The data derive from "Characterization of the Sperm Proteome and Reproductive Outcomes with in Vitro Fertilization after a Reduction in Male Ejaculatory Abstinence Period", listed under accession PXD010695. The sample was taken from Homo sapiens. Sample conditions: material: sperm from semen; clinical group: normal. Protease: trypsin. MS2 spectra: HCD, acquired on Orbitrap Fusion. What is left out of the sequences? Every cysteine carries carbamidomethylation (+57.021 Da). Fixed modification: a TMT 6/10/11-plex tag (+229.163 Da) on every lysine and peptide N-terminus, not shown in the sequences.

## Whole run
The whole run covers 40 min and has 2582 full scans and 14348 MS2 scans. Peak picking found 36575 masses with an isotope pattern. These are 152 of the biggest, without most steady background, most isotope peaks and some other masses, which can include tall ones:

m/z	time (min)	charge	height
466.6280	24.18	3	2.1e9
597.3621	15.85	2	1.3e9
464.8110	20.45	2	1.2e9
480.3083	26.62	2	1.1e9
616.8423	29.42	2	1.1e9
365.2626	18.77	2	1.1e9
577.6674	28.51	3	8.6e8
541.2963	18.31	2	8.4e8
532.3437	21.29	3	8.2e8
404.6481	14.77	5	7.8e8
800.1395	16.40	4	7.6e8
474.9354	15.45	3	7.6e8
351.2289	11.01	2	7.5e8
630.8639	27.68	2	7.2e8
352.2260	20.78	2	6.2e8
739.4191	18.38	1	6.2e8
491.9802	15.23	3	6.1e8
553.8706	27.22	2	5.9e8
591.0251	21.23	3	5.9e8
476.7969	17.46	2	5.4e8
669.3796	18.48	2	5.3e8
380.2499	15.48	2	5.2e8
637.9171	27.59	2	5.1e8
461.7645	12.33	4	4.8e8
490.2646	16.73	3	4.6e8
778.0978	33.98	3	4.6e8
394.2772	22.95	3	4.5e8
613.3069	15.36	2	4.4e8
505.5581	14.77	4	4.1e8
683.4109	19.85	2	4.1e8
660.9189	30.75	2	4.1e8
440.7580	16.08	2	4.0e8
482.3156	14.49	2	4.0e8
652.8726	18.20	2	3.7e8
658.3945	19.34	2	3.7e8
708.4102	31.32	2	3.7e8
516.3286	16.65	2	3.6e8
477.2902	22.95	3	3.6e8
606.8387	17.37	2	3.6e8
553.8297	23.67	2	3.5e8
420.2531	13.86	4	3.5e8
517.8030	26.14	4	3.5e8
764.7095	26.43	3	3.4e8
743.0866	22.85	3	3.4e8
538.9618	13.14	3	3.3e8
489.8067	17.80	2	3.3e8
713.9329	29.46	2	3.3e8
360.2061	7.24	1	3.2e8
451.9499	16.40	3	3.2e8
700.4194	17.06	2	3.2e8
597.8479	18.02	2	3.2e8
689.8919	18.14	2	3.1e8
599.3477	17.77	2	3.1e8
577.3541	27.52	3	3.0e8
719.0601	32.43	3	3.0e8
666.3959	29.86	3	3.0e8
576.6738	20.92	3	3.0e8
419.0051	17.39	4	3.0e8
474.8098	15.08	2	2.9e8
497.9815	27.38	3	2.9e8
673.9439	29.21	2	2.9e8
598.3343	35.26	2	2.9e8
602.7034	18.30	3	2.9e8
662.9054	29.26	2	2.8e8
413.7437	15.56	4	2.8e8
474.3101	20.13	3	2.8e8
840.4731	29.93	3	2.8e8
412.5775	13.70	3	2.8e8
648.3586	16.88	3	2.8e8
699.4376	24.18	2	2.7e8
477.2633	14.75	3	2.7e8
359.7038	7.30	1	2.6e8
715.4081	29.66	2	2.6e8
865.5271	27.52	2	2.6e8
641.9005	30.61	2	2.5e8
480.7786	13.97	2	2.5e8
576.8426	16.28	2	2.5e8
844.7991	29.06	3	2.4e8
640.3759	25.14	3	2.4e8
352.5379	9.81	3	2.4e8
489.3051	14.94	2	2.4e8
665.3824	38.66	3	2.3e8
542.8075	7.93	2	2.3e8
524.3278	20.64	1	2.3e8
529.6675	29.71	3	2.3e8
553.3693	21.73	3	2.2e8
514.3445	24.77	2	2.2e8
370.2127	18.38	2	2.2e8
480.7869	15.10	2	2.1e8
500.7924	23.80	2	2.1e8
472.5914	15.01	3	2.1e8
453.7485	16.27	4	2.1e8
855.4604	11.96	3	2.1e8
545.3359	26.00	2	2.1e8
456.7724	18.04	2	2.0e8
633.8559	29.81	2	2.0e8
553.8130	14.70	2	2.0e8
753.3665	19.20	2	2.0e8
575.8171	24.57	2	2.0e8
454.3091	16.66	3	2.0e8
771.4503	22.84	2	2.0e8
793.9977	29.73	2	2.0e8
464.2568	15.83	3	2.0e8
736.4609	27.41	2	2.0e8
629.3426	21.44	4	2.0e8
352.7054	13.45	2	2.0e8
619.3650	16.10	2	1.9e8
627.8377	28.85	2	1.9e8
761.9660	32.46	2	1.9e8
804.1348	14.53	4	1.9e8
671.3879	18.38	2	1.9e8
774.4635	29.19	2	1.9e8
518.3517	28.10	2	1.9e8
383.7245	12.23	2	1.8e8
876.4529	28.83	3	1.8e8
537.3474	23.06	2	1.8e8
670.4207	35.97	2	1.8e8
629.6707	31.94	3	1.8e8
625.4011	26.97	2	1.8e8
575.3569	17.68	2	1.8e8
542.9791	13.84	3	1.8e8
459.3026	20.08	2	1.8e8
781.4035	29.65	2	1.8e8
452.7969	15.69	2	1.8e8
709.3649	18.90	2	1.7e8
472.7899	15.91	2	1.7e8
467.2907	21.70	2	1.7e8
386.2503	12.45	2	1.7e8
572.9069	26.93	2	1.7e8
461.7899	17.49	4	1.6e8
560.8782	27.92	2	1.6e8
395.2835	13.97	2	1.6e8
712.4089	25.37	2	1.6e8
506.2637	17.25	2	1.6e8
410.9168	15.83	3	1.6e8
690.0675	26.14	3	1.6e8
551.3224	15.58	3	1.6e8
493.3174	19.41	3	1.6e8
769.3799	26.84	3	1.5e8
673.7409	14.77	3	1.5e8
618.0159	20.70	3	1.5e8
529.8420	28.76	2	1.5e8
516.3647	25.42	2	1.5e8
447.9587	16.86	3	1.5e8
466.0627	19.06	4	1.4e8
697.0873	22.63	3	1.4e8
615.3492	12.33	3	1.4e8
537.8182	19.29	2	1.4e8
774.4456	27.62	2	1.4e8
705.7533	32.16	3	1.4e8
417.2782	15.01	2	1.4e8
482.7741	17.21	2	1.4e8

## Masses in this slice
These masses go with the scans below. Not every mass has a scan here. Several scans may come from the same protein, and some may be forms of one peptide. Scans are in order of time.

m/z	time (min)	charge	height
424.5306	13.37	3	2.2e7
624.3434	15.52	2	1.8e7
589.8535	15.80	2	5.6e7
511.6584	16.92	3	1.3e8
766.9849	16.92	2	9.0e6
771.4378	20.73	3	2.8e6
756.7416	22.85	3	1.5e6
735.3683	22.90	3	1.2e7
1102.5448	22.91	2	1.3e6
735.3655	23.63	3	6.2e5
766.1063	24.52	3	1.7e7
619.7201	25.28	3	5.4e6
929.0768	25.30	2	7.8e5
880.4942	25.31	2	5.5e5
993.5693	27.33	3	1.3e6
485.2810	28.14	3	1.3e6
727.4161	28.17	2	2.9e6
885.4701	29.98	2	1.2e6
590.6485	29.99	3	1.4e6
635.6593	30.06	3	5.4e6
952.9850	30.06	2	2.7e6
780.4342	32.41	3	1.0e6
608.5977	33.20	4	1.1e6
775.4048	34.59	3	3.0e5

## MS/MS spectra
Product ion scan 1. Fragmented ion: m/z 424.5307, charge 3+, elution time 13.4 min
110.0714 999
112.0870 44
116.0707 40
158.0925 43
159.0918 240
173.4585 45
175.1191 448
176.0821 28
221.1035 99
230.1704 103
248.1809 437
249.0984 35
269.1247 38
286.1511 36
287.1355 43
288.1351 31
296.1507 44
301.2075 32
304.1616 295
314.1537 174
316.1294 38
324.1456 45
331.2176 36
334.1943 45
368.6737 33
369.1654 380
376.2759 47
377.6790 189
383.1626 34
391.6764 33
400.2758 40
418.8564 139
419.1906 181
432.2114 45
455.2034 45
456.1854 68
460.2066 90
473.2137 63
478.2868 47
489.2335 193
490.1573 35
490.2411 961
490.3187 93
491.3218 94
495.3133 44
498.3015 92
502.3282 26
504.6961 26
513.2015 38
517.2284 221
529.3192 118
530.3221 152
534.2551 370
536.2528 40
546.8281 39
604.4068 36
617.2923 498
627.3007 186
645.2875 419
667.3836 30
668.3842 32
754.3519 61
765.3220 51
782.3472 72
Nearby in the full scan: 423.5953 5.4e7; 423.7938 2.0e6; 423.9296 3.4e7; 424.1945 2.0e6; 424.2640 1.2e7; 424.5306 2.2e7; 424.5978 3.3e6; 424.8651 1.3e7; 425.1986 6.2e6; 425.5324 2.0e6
Assignments: no ion series assigned
Match: unidentified

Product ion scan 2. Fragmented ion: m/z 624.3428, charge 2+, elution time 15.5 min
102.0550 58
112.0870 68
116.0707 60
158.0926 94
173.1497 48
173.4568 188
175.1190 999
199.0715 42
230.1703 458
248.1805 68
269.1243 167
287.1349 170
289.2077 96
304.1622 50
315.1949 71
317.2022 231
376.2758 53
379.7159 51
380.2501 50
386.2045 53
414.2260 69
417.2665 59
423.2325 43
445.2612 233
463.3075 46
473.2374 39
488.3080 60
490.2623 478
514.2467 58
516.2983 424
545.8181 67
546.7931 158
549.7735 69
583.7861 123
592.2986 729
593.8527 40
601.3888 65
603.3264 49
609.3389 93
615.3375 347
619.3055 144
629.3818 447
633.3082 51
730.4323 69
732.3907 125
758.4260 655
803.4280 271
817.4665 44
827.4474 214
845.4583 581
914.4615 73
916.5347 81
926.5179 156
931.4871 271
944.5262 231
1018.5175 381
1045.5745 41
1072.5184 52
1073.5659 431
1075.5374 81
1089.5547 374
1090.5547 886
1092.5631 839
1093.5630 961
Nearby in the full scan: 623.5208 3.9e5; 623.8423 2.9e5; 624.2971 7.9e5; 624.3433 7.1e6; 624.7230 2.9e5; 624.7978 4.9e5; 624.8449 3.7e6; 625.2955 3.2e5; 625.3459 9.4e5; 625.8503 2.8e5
Assignments:
mz,ion
102.0550,immonium E
112.0870,immonium R-NH3
158.0926,y1-NH3
175.1190,y1
230.1703,whole tag
287.1349,y2-NH3
289.2077,a1
304.1622,y2
317.2022,b1
386.2045,y3-NH3
417.2665,a2
445.2612,b2
473.2374,y4-NH3
488.3080,a3
490.2623,y4
516.2983,b3
601.3888,a4
615.3375,prec-H2O++
619.3055,y5
629.3818,b4
730.4323,a5
732.3907,y6
758.4260,b5
803.4280,y7
817.4665,a6
827.4474,b6-H2O
845.4583,b6
914.4615,y8-NH3
916.5347,a7
926.5179,b7-H2O
931.4871,y8
944.5262,b7
1045.5745,a8
1073.5659,b8
Match: SQAIESVER
Reliability: 99%
From: RIB43A-like with coiled-coils protein 2 (RIBC2, Q9H4K1)

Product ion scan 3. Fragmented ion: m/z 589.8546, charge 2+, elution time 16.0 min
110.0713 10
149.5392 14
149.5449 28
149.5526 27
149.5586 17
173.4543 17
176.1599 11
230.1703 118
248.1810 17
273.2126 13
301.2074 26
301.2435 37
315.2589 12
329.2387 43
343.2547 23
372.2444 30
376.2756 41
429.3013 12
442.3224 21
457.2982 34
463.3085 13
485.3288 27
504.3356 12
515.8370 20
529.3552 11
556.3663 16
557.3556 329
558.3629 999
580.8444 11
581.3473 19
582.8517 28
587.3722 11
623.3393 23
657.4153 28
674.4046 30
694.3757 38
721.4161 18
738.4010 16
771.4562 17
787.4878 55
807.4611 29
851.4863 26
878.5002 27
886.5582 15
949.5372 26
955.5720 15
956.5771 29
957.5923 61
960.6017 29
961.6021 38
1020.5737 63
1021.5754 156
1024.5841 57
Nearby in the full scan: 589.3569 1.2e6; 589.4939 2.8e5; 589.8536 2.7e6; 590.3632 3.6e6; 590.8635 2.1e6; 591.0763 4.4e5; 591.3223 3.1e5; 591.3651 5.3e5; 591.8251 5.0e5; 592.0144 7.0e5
Assignments:
mz,ion
230.1703,whole tag
273.2126,a1
301.2074,b1
372.2444,b2
376.2756,y1
463.3085,y2
485.3288,b3
556.3663,b4
580.8444,prec-H2O++
623.3393,y3
694.3757,y4
807.4611,y5
878.5002,y6
Match: AALACSK
Reliability: 90%
From: Aminopeptidase N (ANPEP, P15144) (or a close relative)

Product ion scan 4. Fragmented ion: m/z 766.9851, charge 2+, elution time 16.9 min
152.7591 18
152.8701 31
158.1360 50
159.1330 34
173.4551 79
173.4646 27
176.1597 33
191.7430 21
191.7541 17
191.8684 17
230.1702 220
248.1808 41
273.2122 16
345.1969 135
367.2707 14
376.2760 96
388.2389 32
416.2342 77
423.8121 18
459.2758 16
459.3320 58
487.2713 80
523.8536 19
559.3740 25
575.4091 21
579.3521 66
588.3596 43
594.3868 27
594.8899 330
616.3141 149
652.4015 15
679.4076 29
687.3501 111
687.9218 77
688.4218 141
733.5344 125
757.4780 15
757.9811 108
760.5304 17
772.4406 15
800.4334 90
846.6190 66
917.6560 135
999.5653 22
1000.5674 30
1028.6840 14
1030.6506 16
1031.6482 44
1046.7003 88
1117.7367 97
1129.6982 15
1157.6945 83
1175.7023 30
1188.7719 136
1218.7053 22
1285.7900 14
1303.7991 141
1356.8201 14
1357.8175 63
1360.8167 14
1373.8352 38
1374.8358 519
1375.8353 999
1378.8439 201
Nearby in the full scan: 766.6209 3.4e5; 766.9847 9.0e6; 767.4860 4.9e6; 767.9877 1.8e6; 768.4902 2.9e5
Assignments:
mz,ion
230.1702,whole tag
345.1969,b1
376.2760,y1
388.2389,a2
416.2342,b2
459.2758,a3
459.3320,y4++
487.2713,b3
523.8536,y5++
559.3740,y6++
579.3521,b7++
594.8899,y7++
616.3141,b4
687.3501,b5
733.5344,y2
757.9811,prec-H2O++
772.4406,a6
800.4334,b6
846.6190,y3
917.6560,y4
1028.6840,y5-H2O
1046.7003,y5
1117.7367,y6
1129.6982,a7
1157.6945,b7
1188.7719,y7
Match: DAAEAIKK
Reliability: 99%
From: Isocitrate dehydrogenase [NADP] cytoplasmic (IDH1, O75874)

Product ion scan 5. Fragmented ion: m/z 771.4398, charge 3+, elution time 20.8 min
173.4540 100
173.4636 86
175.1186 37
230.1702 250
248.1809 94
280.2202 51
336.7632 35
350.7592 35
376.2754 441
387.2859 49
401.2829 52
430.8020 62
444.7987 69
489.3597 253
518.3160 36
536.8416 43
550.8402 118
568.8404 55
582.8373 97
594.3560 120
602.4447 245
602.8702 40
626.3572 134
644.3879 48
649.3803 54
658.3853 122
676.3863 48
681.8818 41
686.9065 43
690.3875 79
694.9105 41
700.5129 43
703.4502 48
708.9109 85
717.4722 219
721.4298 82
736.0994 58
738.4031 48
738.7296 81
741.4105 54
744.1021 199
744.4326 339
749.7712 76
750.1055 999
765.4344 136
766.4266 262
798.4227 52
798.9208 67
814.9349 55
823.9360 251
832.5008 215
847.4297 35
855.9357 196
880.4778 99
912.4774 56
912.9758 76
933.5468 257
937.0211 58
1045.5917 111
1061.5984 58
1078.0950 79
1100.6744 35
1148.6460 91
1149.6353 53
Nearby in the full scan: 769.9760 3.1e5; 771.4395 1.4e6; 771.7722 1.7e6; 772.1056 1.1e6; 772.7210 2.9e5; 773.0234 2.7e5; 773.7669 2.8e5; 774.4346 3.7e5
Assignments:
mz,ion
230.1702,whole tag
350.7592,b2++
376.2754,y1
401.2829,b3++
444.7987,b4++
489.3597,y2
518.3160,b5++
582.8373,b6++
602.4447,y3
626.3572,b7++
681.8818,b8-NH3++
690.3875,b8++
700.5129,b2
717.4722,y4
750.1055,prec-CH4SO+++
765.4344,prec-H2O+++
798.4227,b10++
798.9208,b10++ 13C
832.5008,y5
847.4297,b11-NH3++
855.9357,b11++
912.4774,b12++
912.9758,b12++ 13C
933.5468,y6
1061.5984,y7
1100.6744,b6-CH4SO
1148.6460,y8
Match: KLTSM[Oxidation]ESQTDDLIK
Reliability: 99%
From: Dynein axonemal intermediate chain 1 (DNAI1, Q9UI46)

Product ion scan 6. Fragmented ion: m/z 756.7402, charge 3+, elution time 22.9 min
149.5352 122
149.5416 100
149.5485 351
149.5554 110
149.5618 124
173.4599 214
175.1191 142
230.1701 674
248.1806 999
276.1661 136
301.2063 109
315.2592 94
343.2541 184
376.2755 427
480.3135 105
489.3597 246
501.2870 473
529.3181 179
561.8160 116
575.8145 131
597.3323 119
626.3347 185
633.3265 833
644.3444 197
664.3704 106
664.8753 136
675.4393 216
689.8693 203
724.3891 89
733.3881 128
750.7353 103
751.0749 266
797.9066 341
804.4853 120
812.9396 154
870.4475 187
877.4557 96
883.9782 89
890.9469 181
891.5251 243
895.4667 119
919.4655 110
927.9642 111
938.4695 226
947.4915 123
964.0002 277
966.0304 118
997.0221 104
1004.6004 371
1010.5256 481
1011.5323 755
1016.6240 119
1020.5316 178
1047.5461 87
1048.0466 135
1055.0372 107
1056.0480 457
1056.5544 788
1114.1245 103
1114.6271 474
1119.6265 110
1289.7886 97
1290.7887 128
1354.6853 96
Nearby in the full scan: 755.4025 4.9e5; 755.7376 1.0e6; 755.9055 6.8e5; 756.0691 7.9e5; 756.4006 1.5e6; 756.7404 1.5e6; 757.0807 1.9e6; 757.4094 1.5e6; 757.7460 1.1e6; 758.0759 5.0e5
Assignments:
mz,ion
175.1191,y1
230.1701,whole tag
276.1661,y2
301.2063,b1
529.3181,b3
626.3347,b4-H2O
644.3444,b4
750.7353,prec-H2O+++
751.0749,prec-H2O+++ 13C
812.9396,y11++
870.4475,y12++
883.9782,b11++
919.4655,b6
927.9642,y13++
997.0221,b13++
Match: AIN[Deamidated]DFQQSFQKPETR
Reliability: 85%
From: RIB43A-like with coiled-coils protein 2 (RIBC2, Q9H4K1)

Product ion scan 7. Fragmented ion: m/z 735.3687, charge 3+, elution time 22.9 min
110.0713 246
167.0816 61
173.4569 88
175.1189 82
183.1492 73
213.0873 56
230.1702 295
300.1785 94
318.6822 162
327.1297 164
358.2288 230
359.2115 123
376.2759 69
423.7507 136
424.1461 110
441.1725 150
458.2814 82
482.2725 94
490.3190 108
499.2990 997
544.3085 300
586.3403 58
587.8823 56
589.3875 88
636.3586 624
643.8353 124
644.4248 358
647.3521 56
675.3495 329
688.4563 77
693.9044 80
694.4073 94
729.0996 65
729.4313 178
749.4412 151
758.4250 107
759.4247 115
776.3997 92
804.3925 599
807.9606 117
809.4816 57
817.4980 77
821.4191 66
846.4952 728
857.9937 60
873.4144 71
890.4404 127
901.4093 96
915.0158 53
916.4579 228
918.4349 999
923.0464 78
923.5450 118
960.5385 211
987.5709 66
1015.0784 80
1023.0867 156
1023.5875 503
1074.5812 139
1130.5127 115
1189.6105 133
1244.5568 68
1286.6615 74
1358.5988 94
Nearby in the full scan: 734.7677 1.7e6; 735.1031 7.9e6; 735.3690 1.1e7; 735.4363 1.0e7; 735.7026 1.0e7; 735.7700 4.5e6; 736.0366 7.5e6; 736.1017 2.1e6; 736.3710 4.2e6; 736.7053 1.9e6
Assignments:
mz,ion
110.0713,immonium H
175.1189,y1
213.0873,internal PN[Deamidated]
230.1702,whole tag
318.6822,y5++
327.1297,internal NPN[Deamidated]
358.2288,b1
423.7507,y7++
441.1725,internal NPN[Deamidated]N
482.2725,y4-NH3
499.2990,y4
544.3085,b2
636.3586,y5
643.8353,y11++
647.3521,a3
675.3495,b3
749.4412,y6
776.3997,a4
804.3925,b4
846.4952,y7
890.4404,a5
901.4093,b5-NH3
918.4349,b5
960.5385,y8
1074.5812,y9
1130.5127,b7
1189.6105,y10
1244.5568,b8
1286.6615,y11
1358.5988,b9
Match: QWMENPN[Deamidated]NNPIHPNLR
Reliability: 98%
From: Aminopeptidase N (ANPEP, P15144)

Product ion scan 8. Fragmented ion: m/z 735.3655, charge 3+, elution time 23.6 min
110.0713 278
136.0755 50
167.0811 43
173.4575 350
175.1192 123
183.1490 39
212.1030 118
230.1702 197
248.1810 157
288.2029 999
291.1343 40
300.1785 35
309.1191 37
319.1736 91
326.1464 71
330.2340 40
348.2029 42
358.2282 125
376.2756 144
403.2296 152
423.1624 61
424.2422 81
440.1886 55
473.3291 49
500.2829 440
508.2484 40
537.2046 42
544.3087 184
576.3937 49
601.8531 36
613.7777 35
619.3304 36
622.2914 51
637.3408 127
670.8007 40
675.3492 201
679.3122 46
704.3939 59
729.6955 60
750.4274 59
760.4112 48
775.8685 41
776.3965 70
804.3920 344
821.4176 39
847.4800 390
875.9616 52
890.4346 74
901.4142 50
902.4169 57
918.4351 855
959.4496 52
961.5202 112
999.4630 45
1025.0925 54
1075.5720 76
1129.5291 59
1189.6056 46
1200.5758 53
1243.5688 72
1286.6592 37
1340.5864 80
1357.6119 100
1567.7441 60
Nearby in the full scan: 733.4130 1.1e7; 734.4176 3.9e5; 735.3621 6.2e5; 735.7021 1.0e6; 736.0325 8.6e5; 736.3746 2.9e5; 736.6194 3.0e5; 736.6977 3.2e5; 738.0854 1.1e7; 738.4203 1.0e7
Same precursor as scan 7. A modification may sit on another residue here, which would move the fragments between the two sites. The peaks in common include that scan's b1, b2, b3, b4, b5, y1, y10 and y11.
Assignments:
mz,ion
110.0713,immonium H
175.1192,y1
212.1030,internal NP
230.1702,whole tag
288.2029,y2
319.1736,y5++
326.1464,internal NPN
330.2340,a1
348.2029,internal PIH
358.2282,b1
403.2296,y3
424.2422,y7++
440.1886,internal NPNN
500.2829,y4
544.3087,b2
637.3408,y5
675.3492,b3
729.6955,prec-NH3+++
750.4274,y6
776.3965,a4
804.3920,b4
847.4800,y7
890.4346,a5
901.4142,b5-NH3
918.4351,b5
961.5202,y8
1075.5720,y9
1129.5291,b7
1189.6056,y10
1243.5688,b8
1286.6592,y11
1340.5864,b9-NH3
1357.6119,b9
1567.7441,b11
Match: QWMENPNNNPIHPN[Deamidated]LR
Reliability: 99%
From: Aminopeptidase N (ANPEP, P15144)

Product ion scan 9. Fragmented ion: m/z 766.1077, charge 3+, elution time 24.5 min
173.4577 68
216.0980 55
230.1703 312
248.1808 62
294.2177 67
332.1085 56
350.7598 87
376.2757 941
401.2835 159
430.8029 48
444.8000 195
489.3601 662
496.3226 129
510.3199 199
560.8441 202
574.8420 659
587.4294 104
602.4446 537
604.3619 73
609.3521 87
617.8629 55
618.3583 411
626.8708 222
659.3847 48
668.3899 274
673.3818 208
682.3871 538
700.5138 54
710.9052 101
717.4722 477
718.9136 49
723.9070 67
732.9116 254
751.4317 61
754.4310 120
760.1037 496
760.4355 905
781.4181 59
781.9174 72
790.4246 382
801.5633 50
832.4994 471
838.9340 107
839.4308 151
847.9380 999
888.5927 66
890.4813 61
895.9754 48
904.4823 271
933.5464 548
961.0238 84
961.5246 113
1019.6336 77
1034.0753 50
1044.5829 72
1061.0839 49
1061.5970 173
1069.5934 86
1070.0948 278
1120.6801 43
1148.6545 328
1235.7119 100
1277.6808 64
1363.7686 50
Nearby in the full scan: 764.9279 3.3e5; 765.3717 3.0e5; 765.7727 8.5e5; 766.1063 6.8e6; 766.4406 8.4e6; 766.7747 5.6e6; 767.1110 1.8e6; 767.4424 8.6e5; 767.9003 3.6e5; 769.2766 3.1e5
Compared with scan 5, the neutral mass is about 16.00 Da lighter. The peaks in common include that scan's b4++, y1, y2, y3, y4, y5, y6 and y7. Moved by the same mass, divided by the ion's charge: scan 5's b5++ to 510.3199, b6++ to 574.8420, b7++ to 618.3583, b8++ to 682.3871, b10++ to 790.4246.
Assignments:
mz,ion
216.0980,internal SQ
230.1703,whole tag
294.2177,b1++
332.1085,internal TDD
350.7598,b2++
376.2757,y1
401.2835,b3++
444.8000,b4++
489.3601,y2
510.3199,b5++
574.8420,b6++
587.4294,b1
602.4446,y3
609.3521,b7-H2O++
618.3583,b7++
673.3818,b8-H2O++
682.3871,b8++
700.5138,b2
717.4722,y4
723.9070,b9-H2O++
732.9116,b9++
760.1037,prec-H2O+++
760.4355,prec-NH3+++
781.4181,b10-H2O++
781.9174,b10-NH3++
790.4246,b10++
801.5633,b3
832.4994,y5
838.9340,b11-H2O++
839.4308,b11-NH3++
847.9380,b11++
888.5927,b4
895.9754,b12-NH3++
904.4823,b12++
933.5464,y6
961.0238,b13++
961.5246,b13++ 13C
1019.6336,b5
1044.5829,y7-NH3
1061.5970,y7
1148.6545,prec++
1235.7119,b7
1277.6808,y9
1363.7686,b8
Match: KLTSMESQTDDLIK
Reliability: 99%
From: Dynein axonemal intermediate chain 1 (DNAI1, Q9UI46)

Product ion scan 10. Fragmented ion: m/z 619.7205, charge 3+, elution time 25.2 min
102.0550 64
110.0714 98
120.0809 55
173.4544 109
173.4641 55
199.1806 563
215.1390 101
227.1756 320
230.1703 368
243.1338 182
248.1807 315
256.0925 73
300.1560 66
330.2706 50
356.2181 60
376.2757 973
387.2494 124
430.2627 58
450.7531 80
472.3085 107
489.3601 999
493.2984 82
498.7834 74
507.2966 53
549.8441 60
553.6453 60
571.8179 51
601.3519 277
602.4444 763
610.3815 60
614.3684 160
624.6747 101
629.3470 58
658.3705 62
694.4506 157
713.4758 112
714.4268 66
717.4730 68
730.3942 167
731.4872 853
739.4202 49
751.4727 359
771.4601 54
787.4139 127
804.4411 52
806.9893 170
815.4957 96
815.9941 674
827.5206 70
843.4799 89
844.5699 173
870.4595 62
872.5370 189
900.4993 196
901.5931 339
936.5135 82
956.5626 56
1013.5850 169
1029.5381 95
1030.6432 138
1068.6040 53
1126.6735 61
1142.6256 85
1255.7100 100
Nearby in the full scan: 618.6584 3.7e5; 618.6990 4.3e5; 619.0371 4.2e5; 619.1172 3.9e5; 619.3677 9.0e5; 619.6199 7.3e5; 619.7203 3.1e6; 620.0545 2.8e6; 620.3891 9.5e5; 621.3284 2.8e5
Assignments:
mz,ion
102.0550,immonium E
230.1703,whole tag
356.2181,internal LEL
376.2757,y1
489.3601,y2
602.4444,y3
713.4758,y4-H2O
714.4268,b5
731.4872,y4
827.5206,b6
844.5699,y5
1013.5850,b7
1030.6432,y6
1126.6735,b8
1255.7100,b9
Match: VSLGQLWLELLK
Reliability: 90%
From: Terminal uridylyltransferase 4 (TUT4, Q5TAX3)

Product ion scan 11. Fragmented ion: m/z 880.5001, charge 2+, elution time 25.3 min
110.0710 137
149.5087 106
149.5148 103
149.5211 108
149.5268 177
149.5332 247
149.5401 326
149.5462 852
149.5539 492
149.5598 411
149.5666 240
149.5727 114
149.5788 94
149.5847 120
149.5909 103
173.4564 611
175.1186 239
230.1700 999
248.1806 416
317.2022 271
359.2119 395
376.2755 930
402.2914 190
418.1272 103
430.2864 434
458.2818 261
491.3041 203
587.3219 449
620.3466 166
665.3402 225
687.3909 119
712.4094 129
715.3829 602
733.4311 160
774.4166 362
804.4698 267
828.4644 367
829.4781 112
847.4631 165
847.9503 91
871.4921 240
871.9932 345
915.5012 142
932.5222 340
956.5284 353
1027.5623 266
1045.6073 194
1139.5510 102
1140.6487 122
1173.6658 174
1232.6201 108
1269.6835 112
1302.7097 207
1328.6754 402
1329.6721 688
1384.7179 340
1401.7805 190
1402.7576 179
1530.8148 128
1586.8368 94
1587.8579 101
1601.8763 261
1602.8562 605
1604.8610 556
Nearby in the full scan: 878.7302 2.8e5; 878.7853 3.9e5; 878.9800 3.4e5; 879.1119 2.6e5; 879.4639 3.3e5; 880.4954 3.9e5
Assignments:
mz,ion
230.1700,whole tag
359.2119,b1
376.2755,y1
430.2864,a2
458.2818,b2
491.3041,y2
587.3219,b3
620.3466,y3
687.3909,a4
715.3829,b4
733.4311,y4
804.4698,y5
828.4644,b5
871.4921,prec-H2O++
871.9932,prec-NH3++
915.5012,y6-NH3
932.5222,y6
956.5284,b6
1027.5623,b7
1045.6073,y7
1140.6487,b8
1173.6658,y8
1269.6835,b9
1302.7097,y9
1384.7179,b10
1401.7805,y10
Match: EVEQIQALEDK
Reliability: 99%
From: Cilia- and flagella-associated protein 184 (CFAP184, Q2M329)

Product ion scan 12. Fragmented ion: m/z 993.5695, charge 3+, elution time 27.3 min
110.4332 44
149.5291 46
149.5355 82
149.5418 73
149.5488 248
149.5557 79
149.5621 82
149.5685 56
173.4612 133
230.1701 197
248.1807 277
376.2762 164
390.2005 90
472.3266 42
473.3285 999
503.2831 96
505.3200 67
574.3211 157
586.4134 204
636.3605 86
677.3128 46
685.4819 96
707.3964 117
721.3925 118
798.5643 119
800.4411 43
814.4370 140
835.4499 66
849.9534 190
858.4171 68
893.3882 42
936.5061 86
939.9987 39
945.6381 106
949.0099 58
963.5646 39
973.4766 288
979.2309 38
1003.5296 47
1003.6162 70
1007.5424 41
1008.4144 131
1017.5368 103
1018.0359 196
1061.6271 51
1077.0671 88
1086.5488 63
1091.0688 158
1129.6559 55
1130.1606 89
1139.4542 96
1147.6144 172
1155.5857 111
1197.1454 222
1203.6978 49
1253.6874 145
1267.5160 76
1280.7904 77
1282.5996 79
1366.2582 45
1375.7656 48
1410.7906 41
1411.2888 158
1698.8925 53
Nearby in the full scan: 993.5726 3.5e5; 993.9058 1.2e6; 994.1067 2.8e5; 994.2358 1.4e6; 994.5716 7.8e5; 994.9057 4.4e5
Assignments: no ion series assigned
Match: no reliable match

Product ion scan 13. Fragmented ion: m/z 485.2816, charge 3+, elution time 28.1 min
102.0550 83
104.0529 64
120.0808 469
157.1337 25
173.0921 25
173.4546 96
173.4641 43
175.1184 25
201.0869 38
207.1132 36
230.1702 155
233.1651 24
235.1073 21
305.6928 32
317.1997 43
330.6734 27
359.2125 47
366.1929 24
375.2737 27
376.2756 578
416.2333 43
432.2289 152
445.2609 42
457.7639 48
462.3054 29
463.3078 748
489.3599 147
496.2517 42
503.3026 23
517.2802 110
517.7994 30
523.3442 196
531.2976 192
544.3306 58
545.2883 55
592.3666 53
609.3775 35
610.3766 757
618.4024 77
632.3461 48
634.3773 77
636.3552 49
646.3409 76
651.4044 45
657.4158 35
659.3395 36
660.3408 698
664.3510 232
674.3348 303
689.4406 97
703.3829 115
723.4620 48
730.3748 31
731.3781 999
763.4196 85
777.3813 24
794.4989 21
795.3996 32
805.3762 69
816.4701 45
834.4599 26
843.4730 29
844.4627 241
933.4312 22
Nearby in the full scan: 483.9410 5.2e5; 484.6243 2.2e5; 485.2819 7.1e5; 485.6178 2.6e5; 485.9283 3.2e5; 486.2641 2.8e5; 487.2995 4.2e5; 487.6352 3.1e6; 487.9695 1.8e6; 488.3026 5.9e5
Assignments:
mz,ion
102.0550,immonium E
120.0808,immonium F
173.0921,internal EA-CO
201.0869,internal EA
207.1132,internal FS-CO
230.1702,whole tag
235.1073,internal FS
305.6928,y3++
317.1997,b1
376.2756,y1
432.2289,b2
463.3078,y2
503.3026,a3
531.2976,b3
592.3666,y3-H2O
610.3766,y3
632.3461,a4
660.3408,b4
703.3829,a5
723.4620,y4
731.3781,b5
794.4989,y5
816.4701,a6
844.4627,b6
Match: SDVEAIFSK
Reliability: 99%
From: Heterogeneous nuclear ribonucleoproteins C1/C2 (HNRNPC, P07910) (or a close relative)
Probable second peptide in the scan: EWEMQFK/3 at m/z 485.93, with y2 523.3442, y3 651.4044, b3 674.3348, b4 805.3762, b5 933.4312

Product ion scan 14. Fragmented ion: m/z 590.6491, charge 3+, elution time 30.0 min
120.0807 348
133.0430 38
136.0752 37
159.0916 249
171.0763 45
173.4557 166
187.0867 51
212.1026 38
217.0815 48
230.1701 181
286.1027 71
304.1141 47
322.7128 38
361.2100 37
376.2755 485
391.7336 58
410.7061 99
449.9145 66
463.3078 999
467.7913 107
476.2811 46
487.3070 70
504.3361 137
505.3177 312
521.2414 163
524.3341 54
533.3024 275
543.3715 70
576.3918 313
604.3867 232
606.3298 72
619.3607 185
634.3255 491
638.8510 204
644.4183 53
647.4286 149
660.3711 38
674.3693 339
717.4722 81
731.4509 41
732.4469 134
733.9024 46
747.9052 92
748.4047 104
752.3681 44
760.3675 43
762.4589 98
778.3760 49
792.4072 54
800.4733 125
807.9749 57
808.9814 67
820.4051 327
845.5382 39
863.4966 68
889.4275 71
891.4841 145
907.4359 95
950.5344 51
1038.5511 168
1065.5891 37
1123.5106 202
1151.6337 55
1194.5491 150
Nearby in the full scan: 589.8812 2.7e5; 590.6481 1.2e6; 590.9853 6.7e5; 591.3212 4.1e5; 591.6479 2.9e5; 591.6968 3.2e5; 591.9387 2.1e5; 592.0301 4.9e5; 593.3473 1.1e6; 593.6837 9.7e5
Assignments:
mz,ion
133.0430,immonium C(cam)
159.0916,immonium W
217.0815,internal TD
230.1701,whole tag
286.1027,internal STD-H2O
304.1141,internal STD
361.2100,b1
376.2755,y1
463.3078,y2
521.2414,b2
576.3918,y3
606.3298,a3
634.3255,b3
647.4286,y4
762.4589,y5
792.4072,a4
820.4051,b4
863.4966,y6
889.4275,b5-H2O
907.4359,b5
950.5344,y7
1123.5106,b7
1194.5491,b8
Match: MCLWSTDAISK
Reliability: 99%
From: Hsp90 co-chaperone Cdc37-like 1 (CDC37L1, Q7L3B6)

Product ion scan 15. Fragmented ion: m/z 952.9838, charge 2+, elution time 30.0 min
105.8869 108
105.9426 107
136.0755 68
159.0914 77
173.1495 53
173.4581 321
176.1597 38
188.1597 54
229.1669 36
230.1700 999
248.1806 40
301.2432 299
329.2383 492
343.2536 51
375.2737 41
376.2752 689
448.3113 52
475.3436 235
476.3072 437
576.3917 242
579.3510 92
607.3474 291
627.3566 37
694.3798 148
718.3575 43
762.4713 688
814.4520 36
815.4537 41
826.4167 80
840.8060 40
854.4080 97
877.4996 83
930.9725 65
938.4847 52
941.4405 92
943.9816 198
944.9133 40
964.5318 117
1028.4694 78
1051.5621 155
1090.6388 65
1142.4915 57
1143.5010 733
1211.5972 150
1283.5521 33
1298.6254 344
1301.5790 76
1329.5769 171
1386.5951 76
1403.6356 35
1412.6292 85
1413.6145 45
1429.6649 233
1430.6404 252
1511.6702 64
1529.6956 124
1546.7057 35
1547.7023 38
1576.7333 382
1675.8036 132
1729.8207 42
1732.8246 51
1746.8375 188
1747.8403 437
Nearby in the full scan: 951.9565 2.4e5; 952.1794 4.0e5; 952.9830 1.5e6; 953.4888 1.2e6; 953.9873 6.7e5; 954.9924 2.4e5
Assignments:
mz,ion
159.0914,immonium W
230.1700,whole tag
301.2432,a1
329.2383,b1
376.2752,y1
448.3113,a2
475.3436,y2
476.3072,b2
576.3917,y3
579.3510,a3
607.3474,b3
694.3798,b4
762.4713,y4
826.4167,a5
854.4080,b5
877.4996,y5
941.4405,b6
943.9816,prec-H2O++
964.5318,y6
1028.4694,b7
1051.5621,y7
1143.5010,b8
1211.5972,y8
1298.6254,y9
1301.5790,a9
1329.5769,b9
1412.6292,b10-H2O
1429.6649,y10
1430.6404,b10
1529.6956,b11
1576.7333,y11
Match: VFMSCSSDWTVK
Reliability: 99%
From: Dynein axonemal intermediate chain 1 (DNAI1, Q9UI46)

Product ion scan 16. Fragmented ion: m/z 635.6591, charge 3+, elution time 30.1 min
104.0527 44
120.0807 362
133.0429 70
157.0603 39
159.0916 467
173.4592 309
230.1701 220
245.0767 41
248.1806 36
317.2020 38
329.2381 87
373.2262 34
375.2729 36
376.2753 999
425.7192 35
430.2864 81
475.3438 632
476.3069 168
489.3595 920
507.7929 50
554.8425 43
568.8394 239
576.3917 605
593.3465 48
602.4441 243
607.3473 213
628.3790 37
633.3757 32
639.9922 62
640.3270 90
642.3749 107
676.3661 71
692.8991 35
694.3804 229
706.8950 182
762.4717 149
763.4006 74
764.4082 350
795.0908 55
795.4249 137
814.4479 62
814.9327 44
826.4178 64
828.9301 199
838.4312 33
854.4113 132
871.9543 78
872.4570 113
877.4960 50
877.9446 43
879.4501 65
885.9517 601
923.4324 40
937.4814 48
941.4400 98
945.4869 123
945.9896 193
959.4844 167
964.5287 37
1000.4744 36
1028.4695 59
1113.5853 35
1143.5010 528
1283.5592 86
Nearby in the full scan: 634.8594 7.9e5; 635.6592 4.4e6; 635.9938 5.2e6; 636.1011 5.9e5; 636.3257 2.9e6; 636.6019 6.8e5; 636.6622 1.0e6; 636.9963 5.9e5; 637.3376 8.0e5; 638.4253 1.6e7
The same neutral mass as scan 15, at another charge and at about the same time. Recurring here: that scan's b7, b8, y1, y2, y3, y4, y5 and y6.
Assignments:
mz,ion
104.0527,immonium M
120.0807,immonium F
133.0429,immonium C(cam)
159.0916,immonium W
230.1701,whole tag
329.2381,b1
373.2262,y4-NH3++
376.2753,y1
475.3438,y2
476.3069,b2
576.3917,y3
607.3473,b3
676.3661,b4-H2O
694.3804,b4
762.4717,y4
826.4178,a5
854.4113,b5
877.4960,y5
923.4324,b6-H2O
941.4400,b6
964.5287,y6
1000.4744,a7
1028.4695,b7
1143.5010,b8
Match: VFMSCSSDWTVK
Reliability: 99%
From: Dynein axonemal intermediate chain 1 (DNAI1, Q9UI46)

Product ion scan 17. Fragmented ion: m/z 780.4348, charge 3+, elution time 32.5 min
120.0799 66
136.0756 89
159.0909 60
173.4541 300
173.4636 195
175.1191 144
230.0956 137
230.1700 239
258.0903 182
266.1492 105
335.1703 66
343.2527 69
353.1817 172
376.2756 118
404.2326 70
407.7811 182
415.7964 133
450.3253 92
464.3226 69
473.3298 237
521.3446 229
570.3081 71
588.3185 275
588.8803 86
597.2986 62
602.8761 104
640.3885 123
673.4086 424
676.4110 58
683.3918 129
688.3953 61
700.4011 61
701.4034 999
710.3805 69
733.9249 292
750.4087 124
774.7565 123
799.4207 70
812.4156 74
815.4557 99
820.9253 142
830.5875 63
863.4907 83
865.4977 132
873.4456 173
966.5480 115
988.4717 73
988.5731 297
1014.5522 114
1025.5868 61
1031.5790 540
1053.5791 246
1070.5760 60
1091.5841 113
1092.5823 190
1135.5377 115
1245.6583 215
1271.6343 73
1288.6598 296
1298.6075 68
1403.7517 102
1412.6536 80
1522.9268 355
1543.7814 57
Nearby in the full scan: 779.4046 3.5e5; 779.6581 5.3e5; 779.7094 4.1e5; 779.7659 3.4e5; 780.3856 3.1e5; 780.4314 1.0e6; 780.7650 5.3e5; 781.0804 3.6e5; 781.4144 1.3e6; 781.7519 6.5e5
Assignments:
mz,ion
120.0799,immonium F
136.0756,immonium Y
175.1191,y1
230.1700,whole tag
407.7811,b3++
464.3226,b4++
521.3446,b5++
597.2986,y5
602.8761,b6++
676.4110,b7++
710.3805,y6
733.9249,b8++
774.7565,prec-NH3+++
815.4557,b9++
863.4907,b10-NH3++
873.4456,y7
988.4717,y8
1135.5377,y9
1298.6075,y10
1412.6536,y11
Match: KLNINYFDYLATSYR
Reliability: 99%
From: Cation channel sperm-associated auxiliary subunit TMEM249 (TMEM249, Q2WGJ8)

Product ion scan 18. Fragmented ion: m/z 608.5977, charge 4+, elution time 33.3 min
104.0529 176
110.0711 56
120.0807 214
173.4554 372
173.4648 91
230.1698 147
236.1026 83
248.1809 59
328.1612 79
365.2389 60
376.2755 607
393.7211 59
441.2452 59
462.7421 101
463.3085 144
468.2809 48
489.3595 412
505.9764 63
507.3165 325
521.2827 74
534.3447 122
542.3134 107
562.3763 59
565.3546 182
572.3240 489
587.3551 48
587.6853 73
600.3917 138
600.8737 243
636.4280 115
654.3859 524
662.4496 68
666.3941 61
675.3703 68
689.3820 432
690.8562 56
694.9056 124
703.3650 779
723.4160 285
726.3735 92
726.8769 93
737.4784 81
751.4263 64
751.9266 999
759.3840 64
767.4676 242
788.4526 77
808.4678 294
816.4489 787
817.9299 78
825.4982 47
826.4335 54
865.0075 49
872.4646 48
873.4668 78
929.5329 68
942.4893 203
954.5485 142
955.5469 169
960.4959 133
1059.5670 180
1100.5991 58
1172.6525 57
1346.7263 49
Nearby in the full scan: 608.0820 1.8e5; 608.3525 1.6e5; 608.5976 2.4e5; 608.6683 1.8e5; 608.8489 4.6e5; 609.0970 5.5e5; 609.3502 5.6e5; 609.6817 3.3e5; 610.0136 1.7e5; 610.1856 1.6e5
Assignments: no ion series assigned
Match: unidentified
A peptide near this m/z would explain some peaks: TPNFPSSVLFMK/3 at m/z 609.35, with y1 376.2755, y2 507.3165, b3 542.3134, y3 654.3859, b4 689.3820, y4 767.4676, b6 873.4668, b7 960.4959, b8 1059.5670, b9 1172.6525

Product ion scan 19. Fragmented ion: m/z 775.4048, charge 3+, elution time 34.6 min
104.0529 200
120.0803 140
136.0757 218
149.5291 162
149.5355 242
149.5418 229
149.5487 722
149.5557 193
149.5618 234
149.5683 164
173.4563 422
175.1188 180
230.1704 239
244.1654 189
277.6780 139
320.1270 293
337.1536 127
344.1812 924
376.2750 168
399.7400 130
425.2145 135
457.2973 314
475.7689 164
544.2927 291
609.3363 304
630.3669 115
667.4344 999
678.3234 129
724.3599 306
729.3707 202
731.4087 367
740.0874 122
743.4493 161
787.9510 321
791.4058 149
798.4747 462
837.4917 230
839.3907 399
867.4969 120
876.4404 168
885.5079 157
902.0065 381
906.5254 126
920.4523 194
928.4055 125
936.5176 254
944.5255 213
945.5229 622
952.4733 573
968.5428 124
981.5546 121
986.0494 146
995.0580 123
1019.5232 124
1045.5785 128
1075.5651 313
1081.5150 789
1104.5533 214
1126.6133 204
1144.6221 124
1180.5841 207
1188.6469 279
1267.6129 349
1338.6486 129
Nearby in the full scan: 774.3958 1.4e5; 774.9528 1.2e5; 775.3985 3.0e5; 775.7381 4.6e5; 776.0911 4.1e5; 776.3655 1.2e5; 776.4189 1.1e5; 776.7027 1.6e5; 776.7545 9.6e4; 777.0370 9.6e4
Assignments:
mz,ion
104.0529,immonium M
136.0757,immonium Y
175.1188,y1
230.1704,whole tag
320.1270,internal MST
425.2145,y3
457.2973,b2
609.3363,y5
667.4344,b4
724.3599,y6
798.4747,b5
839.3907,y7
867.4969,b6-H2O
885.5079,b6
952.4733,y8
968.5428,b7-H2O
1081.5150,y9
1126.6133,b9-H2O
1144.6221,b9
1180.5841,y10
1267.6129,y11
1338.6486,y12
Match: NLPIMSTASVEIDDALYSR
Reliability: 99%
From: Ubiquitin-like modifier-activating enzyme 6 (UBA6, A0AVT1)

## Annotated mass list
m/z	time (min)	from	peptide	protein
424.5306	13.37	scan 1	unlabelled	-
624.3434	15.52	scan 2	SQAIESVER	RIBC2
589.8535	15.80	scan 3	AALACSK	ANPEP (or a close relative)
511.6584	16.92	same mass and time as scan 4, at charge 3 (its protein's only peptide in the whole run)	DAAEAIKK	IDH1 (rests on one peptide)
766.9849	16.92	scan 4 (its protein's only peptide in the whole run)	DAAEAIKK	IDH1 (rests on one peptide)
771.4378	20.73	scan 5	KLTSM[Oxidation]ESQTDDLIK	DNAI1
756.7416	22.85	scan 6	AIN[Deamidated]DFQQSFQKPETR	RIBC2
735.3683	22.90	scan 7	QWMENPN[Deamidated]NNPIHPNLR	ANPEP
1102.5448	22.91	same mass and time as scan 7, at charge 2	QWMENPN[Deamidated]NNPIHPNLR	ANPEP
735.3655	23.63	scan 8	QWMENPNNNPIHPN[Deamidated]LR	ANPEP
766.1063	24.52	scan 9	KLTSMESQTDDLIK	DNAI1
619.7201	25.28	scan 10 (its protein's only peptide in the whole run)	VSLGQLWLELLK	TUT4 (rests on one peptide)
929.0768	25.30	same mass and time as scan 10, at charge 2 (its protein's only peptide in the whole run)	VSLGQLWLELLK	TUT4 (rests on one peptide)
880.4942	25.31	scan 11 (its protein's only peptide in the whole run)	EVEQIQALEDK	CFAP184 (rests on one peptide)
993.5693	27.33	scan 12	unlabelled	-
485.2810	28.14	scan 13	SDVEAIFSK	HNRNPC (or a close relative)
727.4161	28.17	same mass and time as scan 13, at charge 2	SDVEAIFSK	HNRNPC (or a close relative)
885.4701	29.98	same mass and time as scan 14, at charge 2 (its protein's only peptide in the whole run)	MCLWSTDAISK	CDC37L1 (rests on one peptide)
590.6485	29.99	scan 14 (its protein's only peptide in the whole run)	MCLWSTDAISK	CDC37L1 (rests on one peptide)
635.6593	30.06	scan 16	VFMSCSSDWTVK	DNAI1
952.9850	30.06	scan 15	VFMSCSSDWTVK	DNAI1
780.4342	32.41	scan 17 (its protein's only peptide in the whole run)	KLNINYFDYLATSYR	TMEM249 (rests on one peptide)
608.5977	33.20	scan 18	unlabelled	-
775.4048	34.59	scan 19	NLPIMSTASVEIDDALYSR	UBA6

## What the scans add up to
- Scans 2 and 6: 2 peptides of RIB43A-like with coiled-coils protein 2 (RIBC2, Q9H4K1). These scans cover residues 98-112 and 224-232 of its 382 residues.
- Scans 3, 7 and 8: 2 peptides of Aminopeptidase N (ANPEP, P15144). These scans cover residues 778-793 and 830-836 of its 967 residues. 1 of the peptides could also come from a close relative.
- Scans 5, 9, 15 and 16: 2 peptides of Dynein axonemal intermediate chain 1 (DNAI1, Q9UI46). These scans cover residues 265-278 and 555-566 of its 699 residues.